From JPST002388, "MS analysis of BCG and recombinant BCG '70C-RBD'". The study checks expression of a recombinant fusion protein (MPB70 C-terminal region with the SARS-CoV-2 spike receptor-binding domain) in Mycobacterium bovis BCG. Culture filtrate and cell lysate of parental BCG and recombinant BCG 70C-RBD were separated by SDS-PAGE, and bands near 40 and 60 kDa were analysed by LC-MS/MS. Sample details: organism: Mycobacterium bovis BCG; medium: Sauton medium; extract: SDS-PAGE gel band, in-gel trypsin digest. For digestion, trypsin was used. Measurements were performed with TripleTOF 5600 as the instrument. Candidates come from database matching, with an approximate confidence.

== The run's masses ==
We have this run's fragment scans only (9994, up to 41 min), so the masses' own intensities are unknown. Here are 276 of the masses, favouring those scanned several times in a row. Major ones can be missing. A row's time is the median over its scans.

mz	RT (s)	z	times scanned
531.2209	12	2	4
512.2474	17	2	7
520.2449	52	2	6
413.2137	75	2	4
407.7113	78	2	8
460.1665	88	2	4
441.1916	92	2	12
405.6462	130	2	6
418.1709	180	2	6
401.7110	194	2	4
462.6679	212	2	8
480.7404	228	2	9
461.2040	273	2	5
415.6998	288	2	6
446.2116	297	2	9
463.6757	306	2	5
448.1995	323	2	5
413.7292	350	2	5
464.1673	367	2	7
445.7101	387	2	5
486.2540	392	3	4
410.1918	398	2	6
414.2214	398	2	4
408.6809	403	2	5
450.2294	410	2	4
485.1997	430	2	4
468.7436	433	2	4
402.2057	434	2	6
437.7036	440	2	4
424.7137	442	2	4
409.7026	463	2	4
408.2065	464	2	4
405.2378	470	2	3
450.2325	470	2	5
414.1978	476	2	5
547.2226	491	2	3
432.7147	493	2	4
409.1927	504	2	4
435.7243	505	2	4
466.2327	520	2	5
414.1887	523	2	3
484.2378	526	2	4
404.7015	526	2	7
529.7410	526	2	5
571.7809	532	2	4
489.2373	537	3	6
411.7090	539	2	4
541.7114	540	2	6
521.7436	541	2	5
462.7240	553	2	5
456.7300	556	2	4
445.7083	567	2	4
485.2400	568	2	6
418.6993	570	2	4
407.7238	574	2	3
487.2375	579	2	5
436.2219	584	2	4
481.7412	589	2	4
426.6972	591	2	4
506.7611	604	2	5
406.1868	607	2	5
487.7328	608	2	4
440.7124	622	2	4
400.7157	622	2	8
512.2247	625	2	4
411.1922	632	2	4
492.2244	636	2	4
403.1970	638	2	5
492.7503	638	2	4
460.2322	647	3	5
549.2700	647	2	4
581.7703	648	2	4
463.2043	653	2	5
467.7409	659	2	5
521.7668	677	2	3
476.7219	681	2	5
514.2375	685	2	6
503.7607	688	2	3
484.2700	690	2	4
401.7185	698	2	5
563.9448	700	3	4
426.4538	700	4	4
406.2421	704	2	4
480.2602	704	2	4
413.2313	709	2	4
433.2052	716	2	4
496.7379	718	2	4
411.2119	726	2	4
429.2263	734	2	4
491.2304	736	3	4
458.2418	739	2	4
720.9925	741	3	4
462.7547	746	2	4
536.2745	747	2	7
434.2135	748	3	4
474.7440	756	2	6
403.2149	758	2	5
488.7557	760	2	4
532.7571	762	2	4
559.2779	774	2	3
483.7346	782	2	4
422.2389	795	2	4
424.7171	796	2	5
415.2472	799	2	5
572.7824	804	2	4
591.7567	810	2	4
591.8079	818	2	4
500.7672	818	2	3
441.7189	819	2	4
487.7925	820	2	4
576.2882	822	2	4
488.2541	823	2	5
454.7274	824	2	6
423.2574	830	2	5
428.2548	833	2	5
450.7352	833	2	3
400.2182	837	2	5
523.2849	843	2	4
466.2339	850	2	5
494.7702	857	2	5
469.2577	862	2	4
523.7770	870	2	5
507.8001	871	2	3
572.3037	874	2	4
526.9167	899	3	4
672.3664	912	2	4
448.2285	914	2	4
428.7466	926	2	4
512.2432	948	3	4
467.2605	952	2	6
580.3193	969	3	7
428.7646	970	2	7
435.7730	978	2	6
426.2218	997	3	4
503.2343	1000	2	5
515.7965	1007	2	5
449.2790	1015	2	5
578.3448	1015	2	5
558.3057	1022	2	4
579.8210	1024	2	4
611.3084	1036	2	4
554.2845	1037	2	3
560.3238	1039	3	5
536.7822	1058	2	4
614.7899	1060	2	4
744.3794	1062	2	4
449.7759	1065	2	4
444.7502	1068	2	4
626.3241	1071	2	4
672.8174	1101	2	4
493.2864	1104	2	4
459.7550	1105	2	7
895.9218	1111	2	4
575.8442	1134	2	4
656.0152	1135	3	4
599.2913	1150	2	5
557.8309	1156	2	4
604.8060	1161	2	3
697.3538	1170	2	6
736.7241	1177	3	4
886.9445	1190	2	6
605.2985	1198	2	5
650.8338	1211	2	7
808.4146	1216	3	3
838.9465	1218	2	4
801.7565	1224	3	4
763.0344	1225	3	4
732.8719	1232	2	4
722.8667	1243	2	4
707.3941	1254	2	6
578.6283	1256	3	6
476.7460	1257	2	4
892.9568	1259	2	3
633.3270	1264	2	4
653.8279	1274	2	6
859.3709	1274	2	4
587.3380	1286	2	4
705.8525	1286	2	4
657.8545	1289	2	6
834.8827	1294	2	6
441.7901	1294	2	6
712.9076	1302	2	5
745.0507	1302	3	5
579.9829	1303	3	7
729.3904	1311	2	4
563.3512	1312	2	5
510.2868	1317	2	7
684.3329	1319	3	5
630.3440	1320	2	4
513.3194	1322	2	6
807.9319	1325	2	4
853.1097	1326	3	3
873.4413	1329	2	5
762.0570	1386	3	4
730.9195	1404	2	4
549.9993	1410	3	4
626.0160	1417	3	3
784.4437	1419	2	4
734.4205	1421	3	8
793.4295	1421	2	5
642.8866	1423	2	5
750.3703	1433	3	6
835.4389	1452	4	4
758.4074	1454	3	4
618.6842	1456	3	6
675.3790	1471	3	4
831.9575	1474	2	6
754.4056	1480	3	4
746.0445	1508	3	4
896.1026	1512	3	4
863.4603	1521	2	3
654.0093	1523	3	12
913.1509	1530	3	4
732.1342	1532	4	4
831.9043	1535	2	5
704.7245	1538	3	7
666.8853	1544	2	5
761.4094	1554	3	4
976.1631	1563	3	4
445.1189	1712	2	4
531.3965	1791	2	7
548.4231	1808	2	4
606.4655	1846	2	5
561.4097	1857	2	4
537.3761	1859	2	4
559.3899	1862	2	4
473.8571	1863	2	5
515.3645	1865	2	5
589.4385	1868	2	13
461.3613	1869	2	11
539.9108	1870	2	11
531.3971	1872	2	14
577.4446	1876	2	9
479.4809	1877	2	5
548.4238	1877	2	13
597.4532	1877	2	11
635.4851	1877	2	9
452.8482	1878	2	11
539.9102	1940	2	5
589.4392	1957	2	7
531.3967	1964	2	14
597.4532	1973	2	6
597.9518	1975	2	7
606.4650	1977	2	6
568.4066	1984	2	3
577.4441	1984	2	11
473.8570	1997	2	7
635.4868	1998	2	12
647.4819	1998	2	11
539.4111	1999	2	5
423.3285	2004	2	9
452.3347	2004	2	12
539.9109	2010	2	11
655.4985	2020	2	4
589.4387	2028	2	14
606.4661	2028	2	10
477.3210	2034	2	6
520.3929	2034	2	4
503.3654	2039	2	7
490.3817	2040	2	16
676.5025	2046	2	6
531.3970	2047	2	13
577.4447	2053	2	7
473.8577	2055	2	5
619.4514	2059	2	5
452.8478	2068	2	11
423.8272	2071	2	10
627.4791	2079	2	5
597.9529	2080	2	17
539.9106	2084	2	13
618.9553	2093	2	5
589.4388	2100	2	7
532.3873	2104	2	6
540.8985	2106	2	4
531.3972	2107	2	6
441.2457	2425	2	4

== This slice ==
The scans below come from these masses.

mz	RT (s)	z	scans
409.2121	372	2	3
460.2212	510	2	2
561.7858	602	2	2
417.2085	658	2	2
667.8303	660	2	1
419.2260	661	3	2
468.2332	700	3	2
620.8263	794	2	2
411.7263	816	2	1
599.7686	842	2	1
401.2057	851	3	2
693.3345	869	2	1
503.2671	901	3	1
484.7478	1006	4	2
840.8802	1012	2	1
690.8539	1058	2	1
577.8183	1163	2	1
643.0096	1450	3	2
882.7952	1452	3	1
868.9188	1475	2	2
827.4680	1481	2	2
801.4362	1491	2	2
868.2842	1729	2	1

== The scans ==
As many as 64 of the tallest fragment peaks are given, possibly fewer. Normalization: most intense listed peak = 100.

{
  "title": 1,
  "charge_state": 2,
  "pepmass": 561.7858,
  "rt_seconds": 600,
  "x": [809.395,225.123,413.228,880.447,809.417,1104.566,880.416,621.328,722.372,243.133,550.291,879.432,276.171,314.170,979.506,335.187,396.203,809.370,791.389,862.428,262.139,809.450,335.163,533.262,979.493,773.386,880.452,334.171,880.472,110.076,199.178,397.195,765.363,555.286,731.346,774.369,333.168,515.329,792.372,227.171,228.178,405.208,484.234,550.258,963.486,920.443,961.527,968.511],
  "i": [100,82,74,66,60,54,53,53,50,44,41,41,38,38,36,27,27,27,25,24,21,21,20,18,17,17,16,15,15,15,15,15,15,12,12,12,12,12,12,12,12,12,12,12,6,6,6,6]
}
Fragment annotation:
- b2-H2O, 225.123
- b2, 243.133
- y2, 276.171
- b3, 314.170
- y3-NH3, 396.203
- y7 2+, 405.208
- y3, 413.228
- b5-H2O, 484.234
- y4-NH3, 533.262
- y4, 550.291
- b6-H2O, 555.286
- y5, 621.328
- y6, 722.372
- y7-H2O, 791.389
- y7-NH3, 792.372
- y7, 809.395
- y8-H2O, 862.428
- y8, 880.447
- y9-H2O, 961.527
- y9, 979.506
Ranking:
1. [Acetyl]-TVASTAHHTR | near certain

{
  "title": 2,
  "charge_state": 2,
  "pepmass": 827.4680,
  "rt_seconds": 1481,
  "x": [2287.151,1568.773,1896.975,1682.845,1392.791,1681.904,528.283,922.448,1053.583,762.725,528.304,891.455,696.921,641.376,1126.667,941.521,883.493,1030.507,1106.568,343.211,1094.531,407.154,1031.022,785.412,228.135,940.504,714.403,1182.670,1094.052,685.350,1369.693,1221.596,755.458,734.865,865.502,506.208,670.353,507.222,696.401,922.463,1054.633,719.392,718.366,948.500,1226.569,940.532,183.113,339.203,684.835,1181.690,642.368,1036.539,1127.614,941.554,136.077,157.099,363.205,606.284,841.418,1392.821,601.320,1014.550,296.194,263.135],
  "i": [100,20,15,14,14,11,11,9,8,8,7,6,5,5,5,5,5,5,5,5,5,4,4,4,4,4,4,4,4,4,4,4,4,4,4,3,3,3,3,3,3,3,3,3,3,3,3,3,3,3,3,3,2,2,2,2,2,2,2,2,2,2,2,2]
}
Fragment annotation:
- imm(Y), 136.077
- b2, 263.135
- y5, 528.283
- b5, 601.320
- y6, 641.376
- y6 M+1, 642.368
- y13 2+, 696.401
- b6, 714.403
- y8-H2O, 865.502
- y8, 883.493
- y9, 940.532
- y10-NH3, 1036.539
- y10, 1053.583
- b10, 1126.667
- y11, 1181.690
Ranking:
1. VYPLQLGELLPAANR | near certain

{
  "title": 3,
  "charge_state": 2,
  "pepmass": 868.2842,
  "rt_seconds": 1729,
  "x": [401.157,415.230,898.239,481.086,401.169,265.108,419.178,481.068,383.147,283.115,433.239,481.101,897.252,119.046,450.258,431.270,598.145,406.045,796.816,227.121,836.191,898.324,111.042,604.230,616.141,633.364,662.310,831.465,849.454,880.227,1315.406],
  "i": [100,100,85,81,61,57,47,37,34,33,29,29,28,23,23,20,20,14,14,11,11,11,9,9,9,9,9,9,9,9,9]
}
Fragment annotation: no assignments
Ranking: unassigned

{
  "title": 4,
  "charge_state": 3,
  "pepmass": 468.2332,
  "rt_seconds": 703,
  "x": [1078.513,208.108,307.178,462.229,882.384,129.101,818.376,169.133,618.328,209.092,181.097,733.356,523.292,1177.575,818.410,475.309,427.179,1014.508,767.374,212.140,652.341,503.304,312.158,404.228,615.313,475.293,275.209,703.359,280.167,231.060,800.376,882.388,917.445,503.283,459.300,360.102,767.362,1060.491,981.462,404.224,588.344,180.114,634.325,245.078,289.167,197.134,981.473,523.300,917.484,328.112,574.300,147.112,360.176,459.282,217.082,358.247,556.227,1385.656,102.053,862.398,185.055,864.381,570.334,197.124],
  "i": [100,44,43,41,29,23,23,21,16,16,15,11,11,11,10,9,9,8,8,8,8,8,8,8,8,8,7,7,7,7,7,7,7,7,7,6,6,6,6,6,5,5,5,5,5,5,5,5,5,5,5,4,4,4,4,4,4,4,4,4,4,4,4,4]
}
Fragment annotation:
- imm(E), 102.053
- y1-H2O, 129.101
- y1, 147.112
- b2-H2O, 208.108
- b2-NH3, 209.092
- int. DE-CO, 217.082
- int. DD, 231.060
- int. DE, 245.078
- y2, 275.209
- b3-H2O, 307.178
- int. PVD, 312.158
- y3-CH4SO, 358.247
- int. DDE, 360.102
- y9 3+, 360.176
- b4-H2O, 404.228
- int. PVDD, 427.179
- y4-CH4SO, 459.300
- p-H2O 3+, 462.229
- b5-H2O, 503.304
- y4, 523.292
- int. PVDDE, 556.227
- y5-CH4SO, 588.344
- b6-H2O, 618.328
- y5-H2O, 634.325
- y5, 652.341
- y6-CH4SO, 703.359
- b7-H2O, 733.356
- y6, 767.362
- b8-H2O, 862.398
- y7-H2O, 864.381
- y7, 882.388
- b9, 981.462
- y9-CH4SO, 1014.508
- y9-H2O, 1060.491
- y9, 1078.513
- y10, 1177.575
Ranking:
1. QPVPVDDETM[Oxidation]KK | near certain

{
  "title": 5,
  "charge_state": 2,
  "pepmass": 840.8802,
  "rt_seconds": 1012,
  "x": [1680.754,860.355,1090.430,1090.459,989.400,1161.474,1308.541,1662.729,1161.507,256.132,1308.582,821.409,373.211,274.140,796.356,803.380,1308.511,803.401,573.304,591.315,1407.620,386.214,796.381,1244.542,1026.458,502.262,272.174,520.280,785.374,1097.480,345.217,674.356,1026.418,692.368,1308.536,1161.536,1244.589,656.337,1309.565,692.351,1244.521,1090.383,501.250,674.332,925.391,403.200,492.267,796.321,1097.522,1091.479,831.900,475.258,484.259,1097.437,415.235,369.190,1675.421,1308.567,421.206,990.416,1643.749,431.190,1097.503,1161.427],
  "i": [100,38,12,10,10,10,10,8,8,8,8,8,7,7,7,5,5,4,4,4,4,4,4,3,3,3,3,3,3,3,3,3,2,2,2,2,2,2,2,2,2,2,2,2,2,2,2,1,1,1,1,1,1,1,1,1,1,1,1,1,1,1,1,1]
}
Fragment annotation:
- b3-H2O, 256.132
- y2, 272.174
- b3, 274.140
- a4, 345.217
- y3-NH3, 369.190
- b4, 373.211
- y3, 386.214
- y4, 501.250
- b5-H2O, 502.262
- b5, 520.280
- b6-H2O, 573.304
- b6, 591.315
- b7-H2O, 674.356
- b7, 692.368
- y7-CH4SO, 796.356
- b8-H2O, 803.401
- b8, 821.409
- p-H2O 2+, 831.900
- y7, 860.355
- y8-CH4SO, 925.391
- y8, 989.400
- y8 M+1, 990.416
- y9-CH4SO, 1026.458
- y9, 1090.459
- y9 M+1, 1091.479
- y10-CH4SO, 1097.480
- y10, 1161.474
- y11-CH4SO, 1244.542
- y11, 1308.541
- y11 M+1, 1309.565
- y12, 1407.620
- p, 1680.754
Ranking:
1. SSVVFATEPM[Oxidation]DDNPR | near certain

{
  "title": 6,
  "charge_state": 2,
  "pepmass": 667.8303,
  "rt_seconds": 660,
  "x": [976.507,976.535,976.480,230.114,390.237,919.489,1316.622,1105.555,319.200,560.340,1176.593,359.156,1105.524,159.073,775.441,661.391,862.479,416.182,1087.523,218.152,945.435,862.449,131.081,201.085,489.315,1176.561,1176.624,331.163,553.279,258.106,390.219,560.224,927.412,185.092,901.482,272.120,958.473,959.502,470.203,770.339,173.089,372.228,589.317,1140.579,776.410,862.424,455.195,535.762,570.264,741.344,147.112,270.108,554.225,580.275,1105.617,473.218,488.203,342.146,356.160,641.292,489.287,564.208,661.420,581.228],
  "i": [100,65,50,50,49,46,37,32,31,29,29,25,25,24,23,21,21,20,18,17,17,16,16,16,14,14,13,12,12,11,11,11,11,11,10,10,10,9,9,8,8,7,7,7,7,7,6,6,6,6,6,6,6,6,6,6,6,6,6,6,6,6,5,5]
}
Fragment annotation:
- a2, 131.081
- y1, 147.112
- b2, 159.073
- int. TA, 173.089
- int. AE, 201.085
- y2, 218.152
- b3, 230.114
- int. AEG, 258.106
- y3, 319.200
- a4, 331.163
- b4, 359.156
- y4-H2O, 372.228
- y4, 390.237
- b5, 416.182
- b6-H2O, 455.195
- y5, 489.315
- y12 2+, 553.279
- b7, 560.224
- y6, 560.340
- y13-NH3 2+, 580.275
- y7, 661.391
- y8, 775.441
- y9, 862.449
- y10-H2O, 901.482
- y10, 919.489
- b11-H2O, 927.412
- b11, 945.435
- y11-NH3, 959.502
- y11, 976.507
- y12-H2O, 1087.523
- y12, 1105.555
- y13, 1176.593
Ranking:
1. SAAEGGSNTAVATAK | near certain

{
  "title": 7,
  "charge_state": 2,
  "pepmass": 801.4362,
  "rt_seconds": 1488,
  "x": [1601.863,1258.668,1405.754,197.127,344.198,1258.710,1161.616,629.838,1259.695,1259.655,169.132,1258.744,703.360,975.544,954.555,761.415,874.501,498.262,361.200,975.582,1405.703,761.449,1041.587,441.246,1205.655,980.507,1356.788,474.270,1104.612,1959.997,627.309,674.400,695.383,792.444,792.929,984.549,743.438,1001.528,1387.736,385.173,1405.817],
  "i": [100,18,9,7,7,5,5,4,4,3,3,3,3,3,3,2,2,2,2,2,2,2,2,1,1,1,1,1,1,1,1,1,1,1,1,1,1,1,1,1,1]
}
Fragment annotation:
- a2, 169.132
- b2, 197.127
- b3, 344.198
- y2, 361.200
- int. PGET, 385.173
- b4, 441.246
- y3, 474.270
- b5, 498.262
- b6, 627.309
- y11 2+, 629.838
- y5, 674.400
- y12 2+, 703.360
- y6-H2O, 743.438
- y6, 761.415
- p-H2O 2+, 792.444
- p-NH3 2+, 792.929
- y7, 874.501
- y8, 975.544
- y9, 1104.612
- y10, 1161.616
- y11, 1258.668
- y11 M+1, 1259.655
- y12-H2O, 1387.736
- y12, 1405.754
- p, 1601.863
Ranking:
1. PVFPGETLSTVIWR | near certain

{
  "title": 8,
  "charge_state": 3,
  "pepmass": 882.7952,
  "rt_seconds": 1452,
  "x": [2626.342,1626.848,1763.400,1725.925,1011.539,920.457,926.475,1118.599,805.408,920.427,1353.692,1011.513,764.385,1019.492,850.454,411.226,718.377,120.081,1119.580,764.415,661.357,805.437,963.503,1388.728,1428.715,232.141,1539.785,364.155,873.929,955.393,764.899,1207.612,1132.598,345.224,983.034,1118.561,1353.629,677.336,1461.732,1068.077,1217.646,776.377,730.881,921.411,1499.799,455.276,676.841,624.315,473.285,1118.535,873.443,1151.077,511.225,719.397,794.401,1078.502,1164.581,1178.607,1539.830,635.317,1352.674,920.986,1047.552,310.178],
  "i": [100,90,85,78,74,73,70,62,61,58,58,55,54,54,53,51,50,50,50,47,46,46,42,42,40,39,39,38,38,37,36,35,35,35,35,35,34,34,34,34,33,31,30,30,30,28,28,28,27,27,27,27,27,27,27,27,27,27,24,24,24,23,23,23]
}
Fragment annotation:
- imm(F), 120.081
- y2, 232.141
- y3, 345.224
- b3-H2O, 364.155
- y4-H2O, 455.276
- y4, 473.285
- b4, 511.225
- b5, 624.315
- y6, 661.357
- y7, 718.377
- b15 2+, 764.415
- b7-H2O, 776.377
- b7, 794.401
- y8, 805.408
- y9, 920.457
- b18 2+, 920.986
- y19 2+, 926.475
- y20 2+, 983.034
- y21 2+, 1011.539
- y10, 1019.492
- y22 2+, 1068.077
- b22-NH3 2+, 1078.502
- y11, 1118.561
- y11 M+1, 1119.580
- y23 2+, 1132.598
- b23 2+, 1151.077
- b24 2+, 1207.612
- y12, 1217.646
- b14, 1428.715
- y16, 1539.785
- b16, 1626.848
- b17, 1725.925
Ranking:
1. FSFELGIAQLGGHAVVVDSGSTQLGR isolated at M+1 | near certain

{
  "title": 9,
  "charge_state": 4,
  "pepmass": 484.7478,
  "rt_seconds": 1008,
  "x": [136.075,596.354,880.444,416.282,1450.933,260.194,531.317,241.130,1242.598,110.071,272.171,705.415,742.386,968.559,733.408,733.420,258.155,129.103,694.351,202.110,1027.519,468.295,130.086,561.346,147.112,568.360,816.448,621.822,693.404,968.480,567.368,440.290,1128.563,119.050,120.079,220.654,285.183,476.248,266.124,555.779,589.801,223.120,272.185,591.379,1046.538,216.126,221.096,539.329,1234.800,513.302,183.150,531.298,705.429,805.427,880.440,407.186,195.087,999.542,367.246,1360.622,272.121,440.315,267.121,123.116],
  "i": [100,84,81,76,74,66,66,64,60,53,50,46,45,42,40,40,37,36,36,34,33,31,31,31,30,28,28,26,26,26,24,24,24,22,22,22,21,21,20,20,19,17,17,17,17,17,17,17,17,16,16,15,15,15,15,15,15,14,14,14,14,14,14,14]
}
Fragment annotation:
- imm(H), 110.071
- imm(F), 120.079
- y1-H2O, 129.103
- y1-NH3, 130.086
- imm(Y), 136.075
- y1, 147.112
- int. GH, 195.087
- b2-NH3, 241.130
- b2, 258.155
- y2, 260.194
- int. AGH, 266.124
- int. DGV, 272.121
- int. RPI, 367.246
- y4, 416.282
- a4, 440.290
- b4, 468.295
- y5-H2O, 513.302
- y5, 531.317
- b5, 539.329
- b10-H2O 2+, 555.779
- a6, 568.360
- b6, 596.354
- b11 2+, 621.822
- y6, 694.351
- a7, 705.415
- b7, 733.408
- b8-CH4SO, 816.448
- b8, 880.444
- p 2+, 968.480
- b9, 1027.519
- b10, 1128.563
- b11, 1242.598
Ranking:
1. TRPIAGHM[Oxidation]FTNYDGVLK | near certain

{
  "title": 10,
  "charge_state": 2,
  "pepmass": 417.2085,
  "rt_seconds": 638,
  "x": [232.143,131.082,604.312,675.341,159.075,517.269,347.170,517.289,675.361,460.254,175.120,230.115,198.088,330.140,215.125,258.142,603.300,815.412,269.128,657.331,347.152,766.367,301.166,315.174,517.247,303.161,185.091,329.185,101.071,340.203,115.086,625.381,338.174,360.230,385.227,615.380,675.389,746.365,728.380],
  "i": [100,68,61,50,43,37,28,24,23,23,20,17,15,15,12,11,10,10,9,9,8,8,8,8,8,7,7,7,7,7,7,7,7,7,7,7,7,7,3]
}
Fragment annotation:
- a2, 131.082
- b2, 159.075
- y1, 175.120
- b3, 230.115
- y2, 232.143
- int. SGL, 258.142
- int. ASGL, 329.185
- y3-NH3, 330.140
- y7 2+, 338.174
- y3, 347.170
- y4, 460.254
- y5, 517.269
- y6, 604.312
- y7-H2O, 657.331
- y7, 675.341
- y8-H2O, 728.380
- y8, 746.365
Ranking:
1. SAASGLDGR | near certain

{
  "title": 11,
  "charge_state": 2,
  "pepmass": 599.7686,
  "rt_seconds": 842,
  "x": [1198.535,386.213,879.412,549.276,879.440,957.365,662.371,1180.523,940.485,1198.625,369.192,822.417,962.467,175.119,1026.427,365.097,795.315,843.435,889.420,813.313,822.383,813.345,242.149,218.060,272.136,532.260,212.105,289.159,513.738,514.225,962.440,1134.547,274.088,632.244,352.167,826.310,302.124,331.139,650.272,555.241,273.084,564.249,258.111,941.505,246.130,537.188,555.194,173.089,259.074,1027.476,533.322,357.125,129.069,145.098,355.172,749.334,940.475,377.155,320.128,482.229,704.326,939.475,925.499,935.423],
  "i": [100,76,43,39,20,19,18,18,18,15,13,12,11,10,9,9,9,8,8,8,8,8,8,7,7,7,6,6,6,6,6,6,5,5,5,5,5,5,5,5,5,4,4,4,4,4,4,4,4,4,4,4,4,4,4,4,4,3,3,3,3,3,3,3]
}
Fragment annotation:
- a2, 145.098
- b2, 173.089
- y1, 175.119
- int. PN, 212.105
- int. GC[Carbamidomethyl], 218.060
- y2-NH3, 272.136
- y2, 289.159
- b3-H2O, 302.124
- b3, 320.128
- int. GC[Carbamidomethyl]L, 331.139
- int. M[Oxidation]GC[Carbamidomethyl], 365.097
- y3-NH3, 369.192
- b4, 377.155
- y3, 386.213
- y8 2+, 513.738
- y4-NH3, 532.260
- b5, 537.188
- y4, 549.276
- y9-H2O 2+, 555.241
- y9 2+, 564.249
- b6-H2O, 632.244
- b6, 650.272
- y5, 662.371
- b7-CH4SO, 749.334
- b7-H2O, 795.315
- b7, 813.313
- y6, 822.383
- y7, 879.412
- y8-CH4SO, 962.440
- y8, 1026.427
- p, 1198.535
Ranking:
1. ATM[Oxidation]GC[Carbamidomethyl]LYPNR | near certain

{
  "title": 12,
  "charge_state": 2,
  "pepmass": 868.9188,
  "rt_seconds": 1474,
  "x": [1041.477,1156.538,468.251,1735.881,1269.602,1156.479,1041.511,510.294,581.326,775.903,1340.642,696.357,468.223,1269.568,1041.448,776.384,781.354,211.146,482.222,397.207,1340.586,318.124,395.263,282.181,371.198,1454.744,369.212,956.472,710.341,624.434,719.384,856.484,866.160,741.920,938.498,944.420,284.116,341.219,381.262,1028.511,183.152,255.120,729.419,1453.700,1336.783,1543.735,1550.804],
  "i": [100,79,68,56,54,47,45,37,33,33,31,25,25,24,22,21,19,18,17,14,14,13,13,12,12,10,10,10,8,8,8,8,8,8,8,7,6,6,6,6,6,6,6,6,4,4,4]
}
Fragment annotation:
- int. PL-CO, 183.152
- int. PL, 211.146
- int. PLA, 282.181
- b3, 284.116
- y2-NH3, 318.124
- a4, 369.212
- int. PLAI, 395.263
- b4, 397.207
- b5, 468.251
- y3, 482.222
- int. PLAID, 510.294
- b6, 581.326
- b7, 696.357
- y5, 710.341
- y13 2+, 775.903
- y6, 781.354
- b9-H2O, 938.498
- y7, 944.420
- b9, 956.472
- y8, 1041.477
- b11, 1156.538
- y10, 1269.602
- y11, 1340.642
- y12, 1453.700
- y13, 1550.804
Ranking:
1. ADPLAIDPYAEVFC[Carbamidomethyl]R | near certain

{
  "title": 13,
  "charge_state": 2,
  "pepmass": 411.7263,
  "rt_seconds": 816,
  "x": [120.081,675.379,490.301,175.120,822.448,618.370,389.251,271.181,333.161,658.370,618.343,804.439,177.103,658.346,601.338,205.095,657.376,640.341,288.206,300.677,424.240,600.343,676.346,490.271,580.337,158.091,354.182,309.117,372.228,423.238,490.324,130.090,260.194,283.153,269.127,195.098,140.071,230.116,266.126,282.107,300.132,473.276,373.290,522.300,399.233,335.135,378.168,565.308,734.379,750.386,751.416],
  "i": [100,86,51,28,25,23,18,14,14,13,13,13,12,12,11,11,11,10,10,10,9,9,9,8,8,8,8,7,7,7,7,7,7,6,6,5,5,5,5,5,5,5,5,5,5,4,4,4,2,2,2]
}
Fragment annotation:
- imm(F), 120.081
- y1-NH3, 158.091
- y1, 175.120
- a2, 177.103
- b2, 205.095
- int. QT, 230.116
- y2-NH3, 271.181
- y2, 288.206
- y5-H2O 2+, 300.677
- b3, 333.161
- y3-NH3, 372.228
- y3, 389.251
- y4-NH3, 473.276
- y4, 490.301
- y5-H2O, 600.343
- y5-NH3, 601.338
- y5, 618.370
- y6-H2O, 657.376
- y6-NH3, 658.346
- y6, 675.379
- p, 822.448
Ranking:
1. FGQTTIR | near certain

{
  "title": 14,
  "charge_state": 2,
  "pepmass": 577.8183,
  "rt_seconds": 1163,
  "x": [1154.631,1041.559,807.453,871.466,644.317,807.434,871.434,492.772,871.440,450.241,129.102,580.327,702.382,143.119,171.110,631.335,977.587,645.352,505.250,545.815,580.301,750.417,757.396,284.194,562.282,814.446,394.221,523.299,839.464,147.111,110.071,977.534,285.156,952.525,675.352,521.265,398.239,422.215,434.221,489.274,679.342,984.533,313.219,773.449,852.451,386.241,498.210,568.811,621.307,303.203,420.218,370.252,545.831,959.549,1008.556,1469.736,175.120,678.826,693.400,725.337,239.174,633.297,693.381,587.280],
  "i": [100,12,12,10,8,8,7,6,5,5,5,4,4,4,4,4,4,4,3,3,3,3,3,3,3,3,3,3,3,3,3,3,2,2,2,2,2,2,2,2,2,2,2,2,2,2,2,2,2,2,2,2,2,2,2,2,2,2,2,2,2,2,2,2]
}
Fragment annotation:
- imm(H), 110.071
- y1-H2O, 129.102
- a2, 143.119
- y1, 147.111
- b2, 171.110
- b3, 284.194
- int. GLGG, 285.156
- y3, 303.203
- y4-CH4SO, 386.241
- b5, 398.239
- y4, 450.241
- y11-CH4SO 2+, 489.274
- y10 2+, 492.772
- y11 2+, 521.265
- y5-CH4SO, 523.299
- p-CH4SO 2+, 545.815
- p-H2O 2+, 568.811
- y6-CH4SO, 580.327
- y5, 587.280
- y6, 644.317
- y7-CH4SO, 693.400
- y8-CH4SO, 750.417
- y7, 757.396
- y9-CH4SO, 807.453
- y8, 814.446
- b9, 852.451
- y9, 871.440
- y10, 984.533
- b11, 1008.556
- y11, 1041.559
- p, 1154.631
Ranking:
1. IGLGGLGHM[Oxidation]GVK | near certain

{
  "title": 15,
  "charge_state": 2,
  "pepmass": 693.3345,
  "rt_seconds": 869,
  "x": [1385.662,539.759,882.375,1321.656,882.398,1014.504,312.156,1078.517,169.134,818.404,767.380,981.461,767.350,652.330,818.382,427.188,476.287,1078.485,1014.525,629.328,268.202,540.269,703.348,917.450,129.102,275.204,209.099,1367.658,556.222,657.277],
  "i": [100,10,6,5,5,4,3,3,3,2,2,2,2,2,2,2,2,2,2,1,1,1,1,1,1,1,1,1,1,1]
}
Relative to scan 4, this peptide measures about 17.02 Da lighter. The peaks in common include scan 4's y2, y5, y6, y7 and y9.
Fragment annotation:
- y1-H2O, 129.102
- b2, 209.099
- y2, 275.204
- y9 2+, 539.759
- y9 2+ M+1, 540.269
- y11-NH3 2+, 629.328
- y5, 652.330
- y6, 767.350
- y7-CH4SO, 818.382
- y7, 882.398
- y8-CH4SO, 917.450
- y8, 981.461
- y9-CH4SO, 1014.504
- y9, 1078.517
- p, 1385.662
Ranking:
1. [Gln->pyro-Glu]-QPVPVDDETM[Oxidation]KK | near certain

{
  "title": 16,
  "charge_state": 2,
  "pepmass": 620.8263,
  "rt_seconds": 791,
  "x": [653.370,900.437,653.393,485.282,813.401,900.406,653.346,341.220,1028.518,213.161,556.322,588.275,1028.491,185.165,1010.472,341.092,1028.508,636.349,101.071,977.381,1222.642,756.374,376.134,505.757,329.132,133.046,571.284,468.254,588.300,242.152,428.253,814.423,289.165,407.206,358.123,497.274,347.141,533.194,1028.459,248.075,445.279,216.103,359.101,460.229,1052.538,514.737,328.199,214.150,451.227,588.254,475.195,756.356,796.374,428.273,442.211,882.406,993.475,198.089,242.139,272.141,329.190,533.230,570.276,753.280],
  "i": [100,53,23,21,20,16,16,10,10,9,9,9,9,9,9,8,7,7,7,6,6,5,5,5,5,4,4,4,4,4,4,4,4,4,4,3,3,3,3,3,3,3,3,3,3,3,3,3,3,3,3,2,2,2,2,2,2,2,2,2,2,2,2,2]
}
Fragment annotation:
- imm(Q), 101.071
- imm(C(cam)), 133.046
- a2, 185.165
- b2, 213.161
- int. LQ, 242.152
- y2-NH3, 272.141
- y2, 289.165
- int. C[Carbamidomethyl]PA, 329.132
- b3, 341.220
- int. QSC[Carbamidomethyl]-H2O, 358.123
- int. QSC[Carbamidomethyl], 376.134
- y7 2+, 407.206
- b4, 428.253
- y8-NH3 2+, 442.211
- y4-NH3, 468.254
- y4, 485.282
- y9-H2O 2+, 505.757
- y9 2+, 514.737
- y5, 556.322
- b5-H2O, 570.276
- y10 2+, 571.284
- b5, 588.275
- y6-NH3, 636.349
- y6, 653.370
- b7, 756.374
- y7-NH3, 796.374
- y7, 813.401
- y8-H2O, 882.406
- y8, 900.437
- y9-H2O, 1010.472
- y9, 1028.491
Ranking:
1. VLQSC[Carbamidomethyl]PAPVNR | near certain

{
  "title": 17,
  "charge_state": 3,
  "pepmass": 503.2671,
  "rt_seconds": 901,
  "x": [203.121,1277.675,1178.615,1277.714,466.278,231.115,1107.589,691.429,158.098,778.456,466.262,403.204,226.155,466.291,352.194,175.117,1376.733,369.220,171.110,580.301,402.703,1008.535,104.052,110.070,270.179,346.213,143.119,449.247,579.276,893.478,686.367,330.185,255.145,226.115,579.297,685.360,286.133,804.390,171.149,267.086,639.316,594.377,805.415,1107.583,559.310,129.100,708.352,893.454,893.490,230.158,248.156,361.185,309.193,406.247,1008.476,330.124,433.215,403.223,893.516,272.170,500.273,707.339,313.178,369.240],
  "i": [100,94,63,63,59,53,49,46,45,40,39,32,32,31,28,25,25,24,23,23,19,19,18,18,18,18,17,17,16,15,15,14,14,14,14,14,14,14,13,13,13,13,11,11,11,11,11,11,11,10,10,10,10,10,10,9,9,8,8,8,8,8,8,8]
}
Fragment annotation:
- imm(M), 104.052
- int. VA-CO, 143.119
- y1-NH3, 158.098
- int. VA, 171.110
- y1, 175.117
- a2, 203.121
- int. PK, 226.155
- b2, 231.115
- y2-NH3, 255.145
- int. VVA, 270.179
- y2, 272.170
- int. VDD, 330.124
- b3, 330.185
- y6 2+, 346.213
- y3-NH3, 352.194
- y3, 369.220
- y4-NH3, 449.247
- y4, 466.278
- b5, 500.273
- y5, 594.377
- y6, 691.429
- y7, 778.456
- y8, 893.478
- y9, 1008.535
- y10, 1107.583
- y11, 1178.615
- y12, 1277.675
- y13, 1376.733
Ranking:
1. MVVAVDDSPKPPPR | near certain

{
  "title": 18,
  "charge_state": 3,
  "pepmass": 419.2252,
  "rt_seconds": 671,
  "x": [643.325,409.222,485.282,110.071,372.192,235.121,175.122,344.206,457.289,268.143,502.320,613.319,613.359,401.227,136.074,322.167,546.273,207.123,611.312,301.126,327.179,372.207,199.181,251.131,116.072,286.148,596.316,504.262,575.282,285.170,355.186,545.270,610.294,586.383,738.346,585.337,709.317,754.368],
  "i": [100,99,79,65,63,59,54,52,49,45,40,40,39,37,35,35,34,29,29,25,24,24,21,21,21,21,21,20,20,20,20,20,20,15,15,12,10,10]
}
Fragment annotation:
- imm(H), 110.071
- imm(Y), 136.074
- y1, 175.122
- int. PH-CO, 207.123
- int. PH, 235.121
- b2-NH3, 268.143
- b2, 285.170
- int. HY, 301.126
- y5 2+, 322.167
- a3, 344.206
- b3-NH3, 355.186
- b3, 372.192
- y3, 409.222
- a4, 457.289
- b4, 485.282
- y4, 546.273
- a5, 585.337
- b5-NH3, 596.316
- b5, 613.359
- y5, 643.325
- y6-NH3, 754.368
Ranking:
1. RQSLQPHYAR | near certain

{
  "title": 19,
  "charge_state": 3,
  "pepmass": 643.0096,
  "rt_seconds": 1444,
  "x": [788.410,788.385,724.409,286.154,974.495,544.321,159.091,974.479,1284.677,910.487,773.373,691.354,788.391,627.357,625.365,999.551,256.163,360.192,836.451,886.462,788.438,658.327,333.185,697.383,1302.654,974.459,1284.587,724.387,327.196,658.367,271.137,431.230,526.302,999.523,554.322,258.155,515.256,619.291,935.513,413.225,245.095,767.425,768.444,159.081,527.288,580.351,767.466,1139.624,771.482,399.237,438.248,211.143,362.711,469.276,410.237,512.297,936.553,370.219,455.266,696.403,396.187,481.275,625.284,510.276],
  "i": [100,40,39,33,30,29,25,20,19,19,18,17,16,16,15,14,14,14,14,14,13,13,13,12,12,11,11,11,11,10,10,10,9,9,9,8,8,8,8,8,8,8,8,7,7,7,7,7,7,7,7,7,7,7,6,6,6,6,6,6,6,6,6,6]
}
Fragment annotation:
- imm(W), 159.091
- int. PM[Oxidation], 245.095
- b3, 256.163
- int. AQA, 271.137
- int. VW, 286.154
- b4, 327.196
- y3, 360.192
- y4-H2O, 413.225
- y4, 431.230
- b5-NH3, 438.248
- b5, 455.266
- b6, 526.302
- y5-NH3, 527.288
- y5, 544.321
- b7, 625.365
- y6-CH4SO, 627.357
- y6, 691.354
- b8, 696.403
- y7-CH4SO, 724.409
- b9, 767.425
- y7, 788.410
- y16 2+, 836.451
- y8-CH4SO, 910.487
- b11-H2O, 935.513
- y8, 974.495
- b12, 1139.624
- y12-H2O, 1284.677
- y12, 1302.654
Ranking:
1. AAIAQAVAASVWPM[Oxidation]IAANR | near certain

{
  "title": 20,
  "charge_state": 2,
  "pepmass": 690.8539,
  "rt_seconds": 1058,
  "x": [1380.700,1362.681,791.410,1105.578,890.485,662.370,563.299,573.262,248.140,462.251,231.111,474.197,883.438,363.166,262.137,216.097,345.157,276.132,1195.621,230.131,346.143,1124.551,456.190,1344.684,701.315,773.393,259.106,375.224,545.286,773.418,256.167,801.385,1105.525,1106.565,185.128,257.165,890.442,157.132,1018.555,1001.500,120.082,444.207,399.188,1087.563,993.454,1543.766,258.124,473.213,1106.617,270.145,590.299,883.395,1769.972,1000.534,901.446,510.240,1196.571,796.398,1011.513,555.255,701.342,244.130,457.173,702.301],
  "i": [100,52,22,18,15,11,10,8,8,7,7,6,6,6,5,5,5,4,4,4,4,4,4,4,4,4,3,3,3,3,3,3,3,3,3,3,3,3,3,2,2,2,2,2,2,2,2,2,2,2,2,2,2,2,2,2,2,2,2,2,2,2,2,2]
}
Fragment annotation:
- imm(F), 120.082
- int. SQ, 216.097
- y2-H2O, 244.130
- a2, 248.140
- b2-H2O, 258.124
- b2-NH3, 259.106
- y2, 262.137
- b2, 276.132
- b3-H2O, 345.157
- b3-NH3, 346.143
- b3, 363.166
- y3, 375.224
- int. SQVE, 444.207
- y4, 462.251
- b4-H2O, 473.213
- b4-NH3, 474.197
- y5-H2O, 545.286
- y5, 563.299
- b5-NH3, 573.262
- b5, 590.299
- y6, 662.370
- b6-H2O, 701.315
- b6-NH3, 702.301
- y7-H2O, 773.393
- y7, 791.410
- b7-NH3, 801.385
- y8, 890.485
- b8-H2O, 901.446
- y9-H2O, 1000.534
- y9-NH3, 1001.500
- y9, 1018.555
- y10-H2O, 1087.563
- y10, 1105.578
- y10 M+1, 1106.565
- p, 1380.700
Ranking:
1. QFSQVEVTSIDK | near certain

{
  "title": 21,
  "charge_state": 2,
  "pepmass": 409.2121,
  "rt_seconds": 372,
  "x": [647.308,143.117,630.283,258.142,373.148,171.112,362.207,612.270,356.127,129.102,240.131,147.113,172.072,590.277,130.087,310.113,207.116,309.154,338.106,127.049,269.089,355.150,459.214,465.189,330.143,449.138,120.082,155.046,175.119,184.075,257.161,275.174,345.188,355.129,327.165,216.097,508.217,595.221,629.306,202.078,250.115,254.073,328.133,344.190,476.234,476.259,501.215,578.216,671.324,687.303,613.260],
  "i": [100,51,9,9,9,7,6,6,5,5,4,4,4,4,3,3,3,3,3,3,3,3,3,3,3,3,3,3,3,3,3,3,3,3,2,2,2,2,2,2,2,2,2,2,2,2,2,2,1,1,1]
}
Fragment annotation:
- y1-H2O, 129.102
- y1-NH3, 130.087
- a2, 143.117
- y1, 147.113
- b2, 171.112
- int. GN, 172.072
- int. NS-H2O, 184.075
- int. NS, 202.078
- int. SQ, 216.097
- y2-H2O, 257.161
- y2-NH3, 258.142
- y2, 275.174
- int. NSQ, 330.143
- y3-H2O, 344.190
- y3-NH3, 345.188
- y3, 362.207
- int. GNNS, 373.148
- y4-NH3, 459.214
- y4, 476.234
- y5, 590.277
- y6-H2O, 629.306
- y6-NH3, 630.283
- y6, 647.308
- b7, 671.324
Ranking:
1. GIGNNSQK | near certain

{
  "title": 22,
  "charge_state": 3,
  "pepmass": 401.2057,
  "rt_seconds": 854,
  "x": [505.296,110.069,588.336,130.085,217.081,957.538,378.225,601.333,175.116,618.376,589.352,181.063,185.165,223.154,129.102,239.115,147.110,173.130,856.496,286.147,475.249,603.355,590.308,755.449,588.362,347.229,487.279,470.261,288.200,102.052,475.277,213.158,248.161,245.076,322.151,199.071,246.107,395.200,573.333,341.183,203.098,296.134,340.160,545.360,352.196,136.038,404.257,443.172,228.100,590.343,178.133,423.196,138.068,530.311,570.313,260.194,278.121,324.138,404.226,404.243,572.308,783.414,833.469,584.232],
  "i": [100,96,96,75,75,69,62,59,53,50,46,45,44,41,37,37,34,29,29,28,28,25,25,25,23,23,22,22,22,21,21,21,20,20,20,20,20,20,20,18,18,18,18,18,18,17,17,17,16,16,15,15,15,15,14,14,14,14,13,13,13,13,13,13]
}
Fragment annotation:
- imm(H), 110.069
- y1-H2O, 129.102
- y1-NH3, 130.085
- y1, 147.110
- a2, 217.081
- int. TGS-H2O, 228.100
- int. TH, 239.115
- b2, 245.076
- int. TGS, 246.107
- y2, 260.194
- b6-H2O 2+, 340.160
- y3, 347.229
- int. THI, 352.196
- y7 2+, 378.225
- p-H2O 3+, 395.200
- y4, 404.257
- y9-H2O 2+, 470.261
- y5-H2O, 487.279
- y5, 505.296
- b5, 584.232
- y6-NH3, 601.333
- y6, 618.376
- y7, 755.449
- y8, 856.496
- y9, 957.538
Ranking:
1. DETTHITGSLK | near certain

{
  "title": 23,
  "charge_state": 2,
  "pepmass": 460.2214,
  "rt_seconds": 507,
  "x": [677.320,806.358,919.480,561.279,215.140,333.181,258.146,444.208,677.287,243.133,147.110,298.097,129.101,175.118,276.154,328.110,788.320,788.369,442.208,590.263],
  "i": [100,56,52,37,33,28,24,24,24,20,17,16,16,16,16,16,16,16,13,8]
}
Fragment annotation:
- y1-H2O, 129.101
- y1, 147.110
- a2, 215.140
- b2, 243.133
- y2-H2O, 258.146
- y2, 276.154
- y3, 333.181
- y4-NH3, 444.208
- y5, 590.263
- y6, 677.320
- y7-H2O, 788.320
- y7, 806.358
Ranking:
1. LESEQGEK | near certain

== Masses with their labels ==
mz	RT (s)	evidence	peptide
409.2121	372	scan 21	GIGNNSQK
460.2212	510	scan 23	LESEQGEK
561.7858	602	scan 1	[Acetyl]-TVASTAHHTR
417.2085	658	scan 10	SAASGLDGR
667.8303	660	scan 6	SAAEGGSNTAVATAK
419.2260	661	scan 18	RQSLQPHYAR
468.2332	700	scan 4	QPVPVDDETM[Oxidation]KK
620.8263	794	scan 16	VLQSC[Carbamidomethyl]PAPVNR
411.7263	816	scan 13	FGQTTIR
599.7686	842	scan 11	ATM[Oxidation]GC[Carbamidomethyl]LYPNR
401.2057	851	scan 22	DETTHITGSLK
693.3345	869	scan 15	[Gln->pyro-Glu]-QPVPVDDETM[Oxidation]KK
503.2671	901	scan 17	MVVAVDDSPKPPPR
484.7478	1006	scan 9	TRPIAGHM[Oxidation]FTNYDGVLK
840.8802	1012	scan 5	SSVVFATEPM[Oxidation]DDNPR
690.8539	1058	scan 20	QFSQVEVTSIDK
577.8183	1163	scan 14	IGLGGLGHM[Oxidation]GVK
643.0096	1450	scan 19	AAIAQAVAASVWPM[Oxidation]IAANR
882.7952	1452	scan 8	FSFELGIAQLGGHAVVVDSGSTQLGR isolated at M+1
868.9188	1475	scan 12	ADPLAIDPYAEVFC[Carbamidomethyl]R
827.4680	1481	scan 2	VYPLQLGELLPAANR
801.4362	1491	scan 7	PVFPGETLSTVIWR
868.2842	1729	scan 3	unknown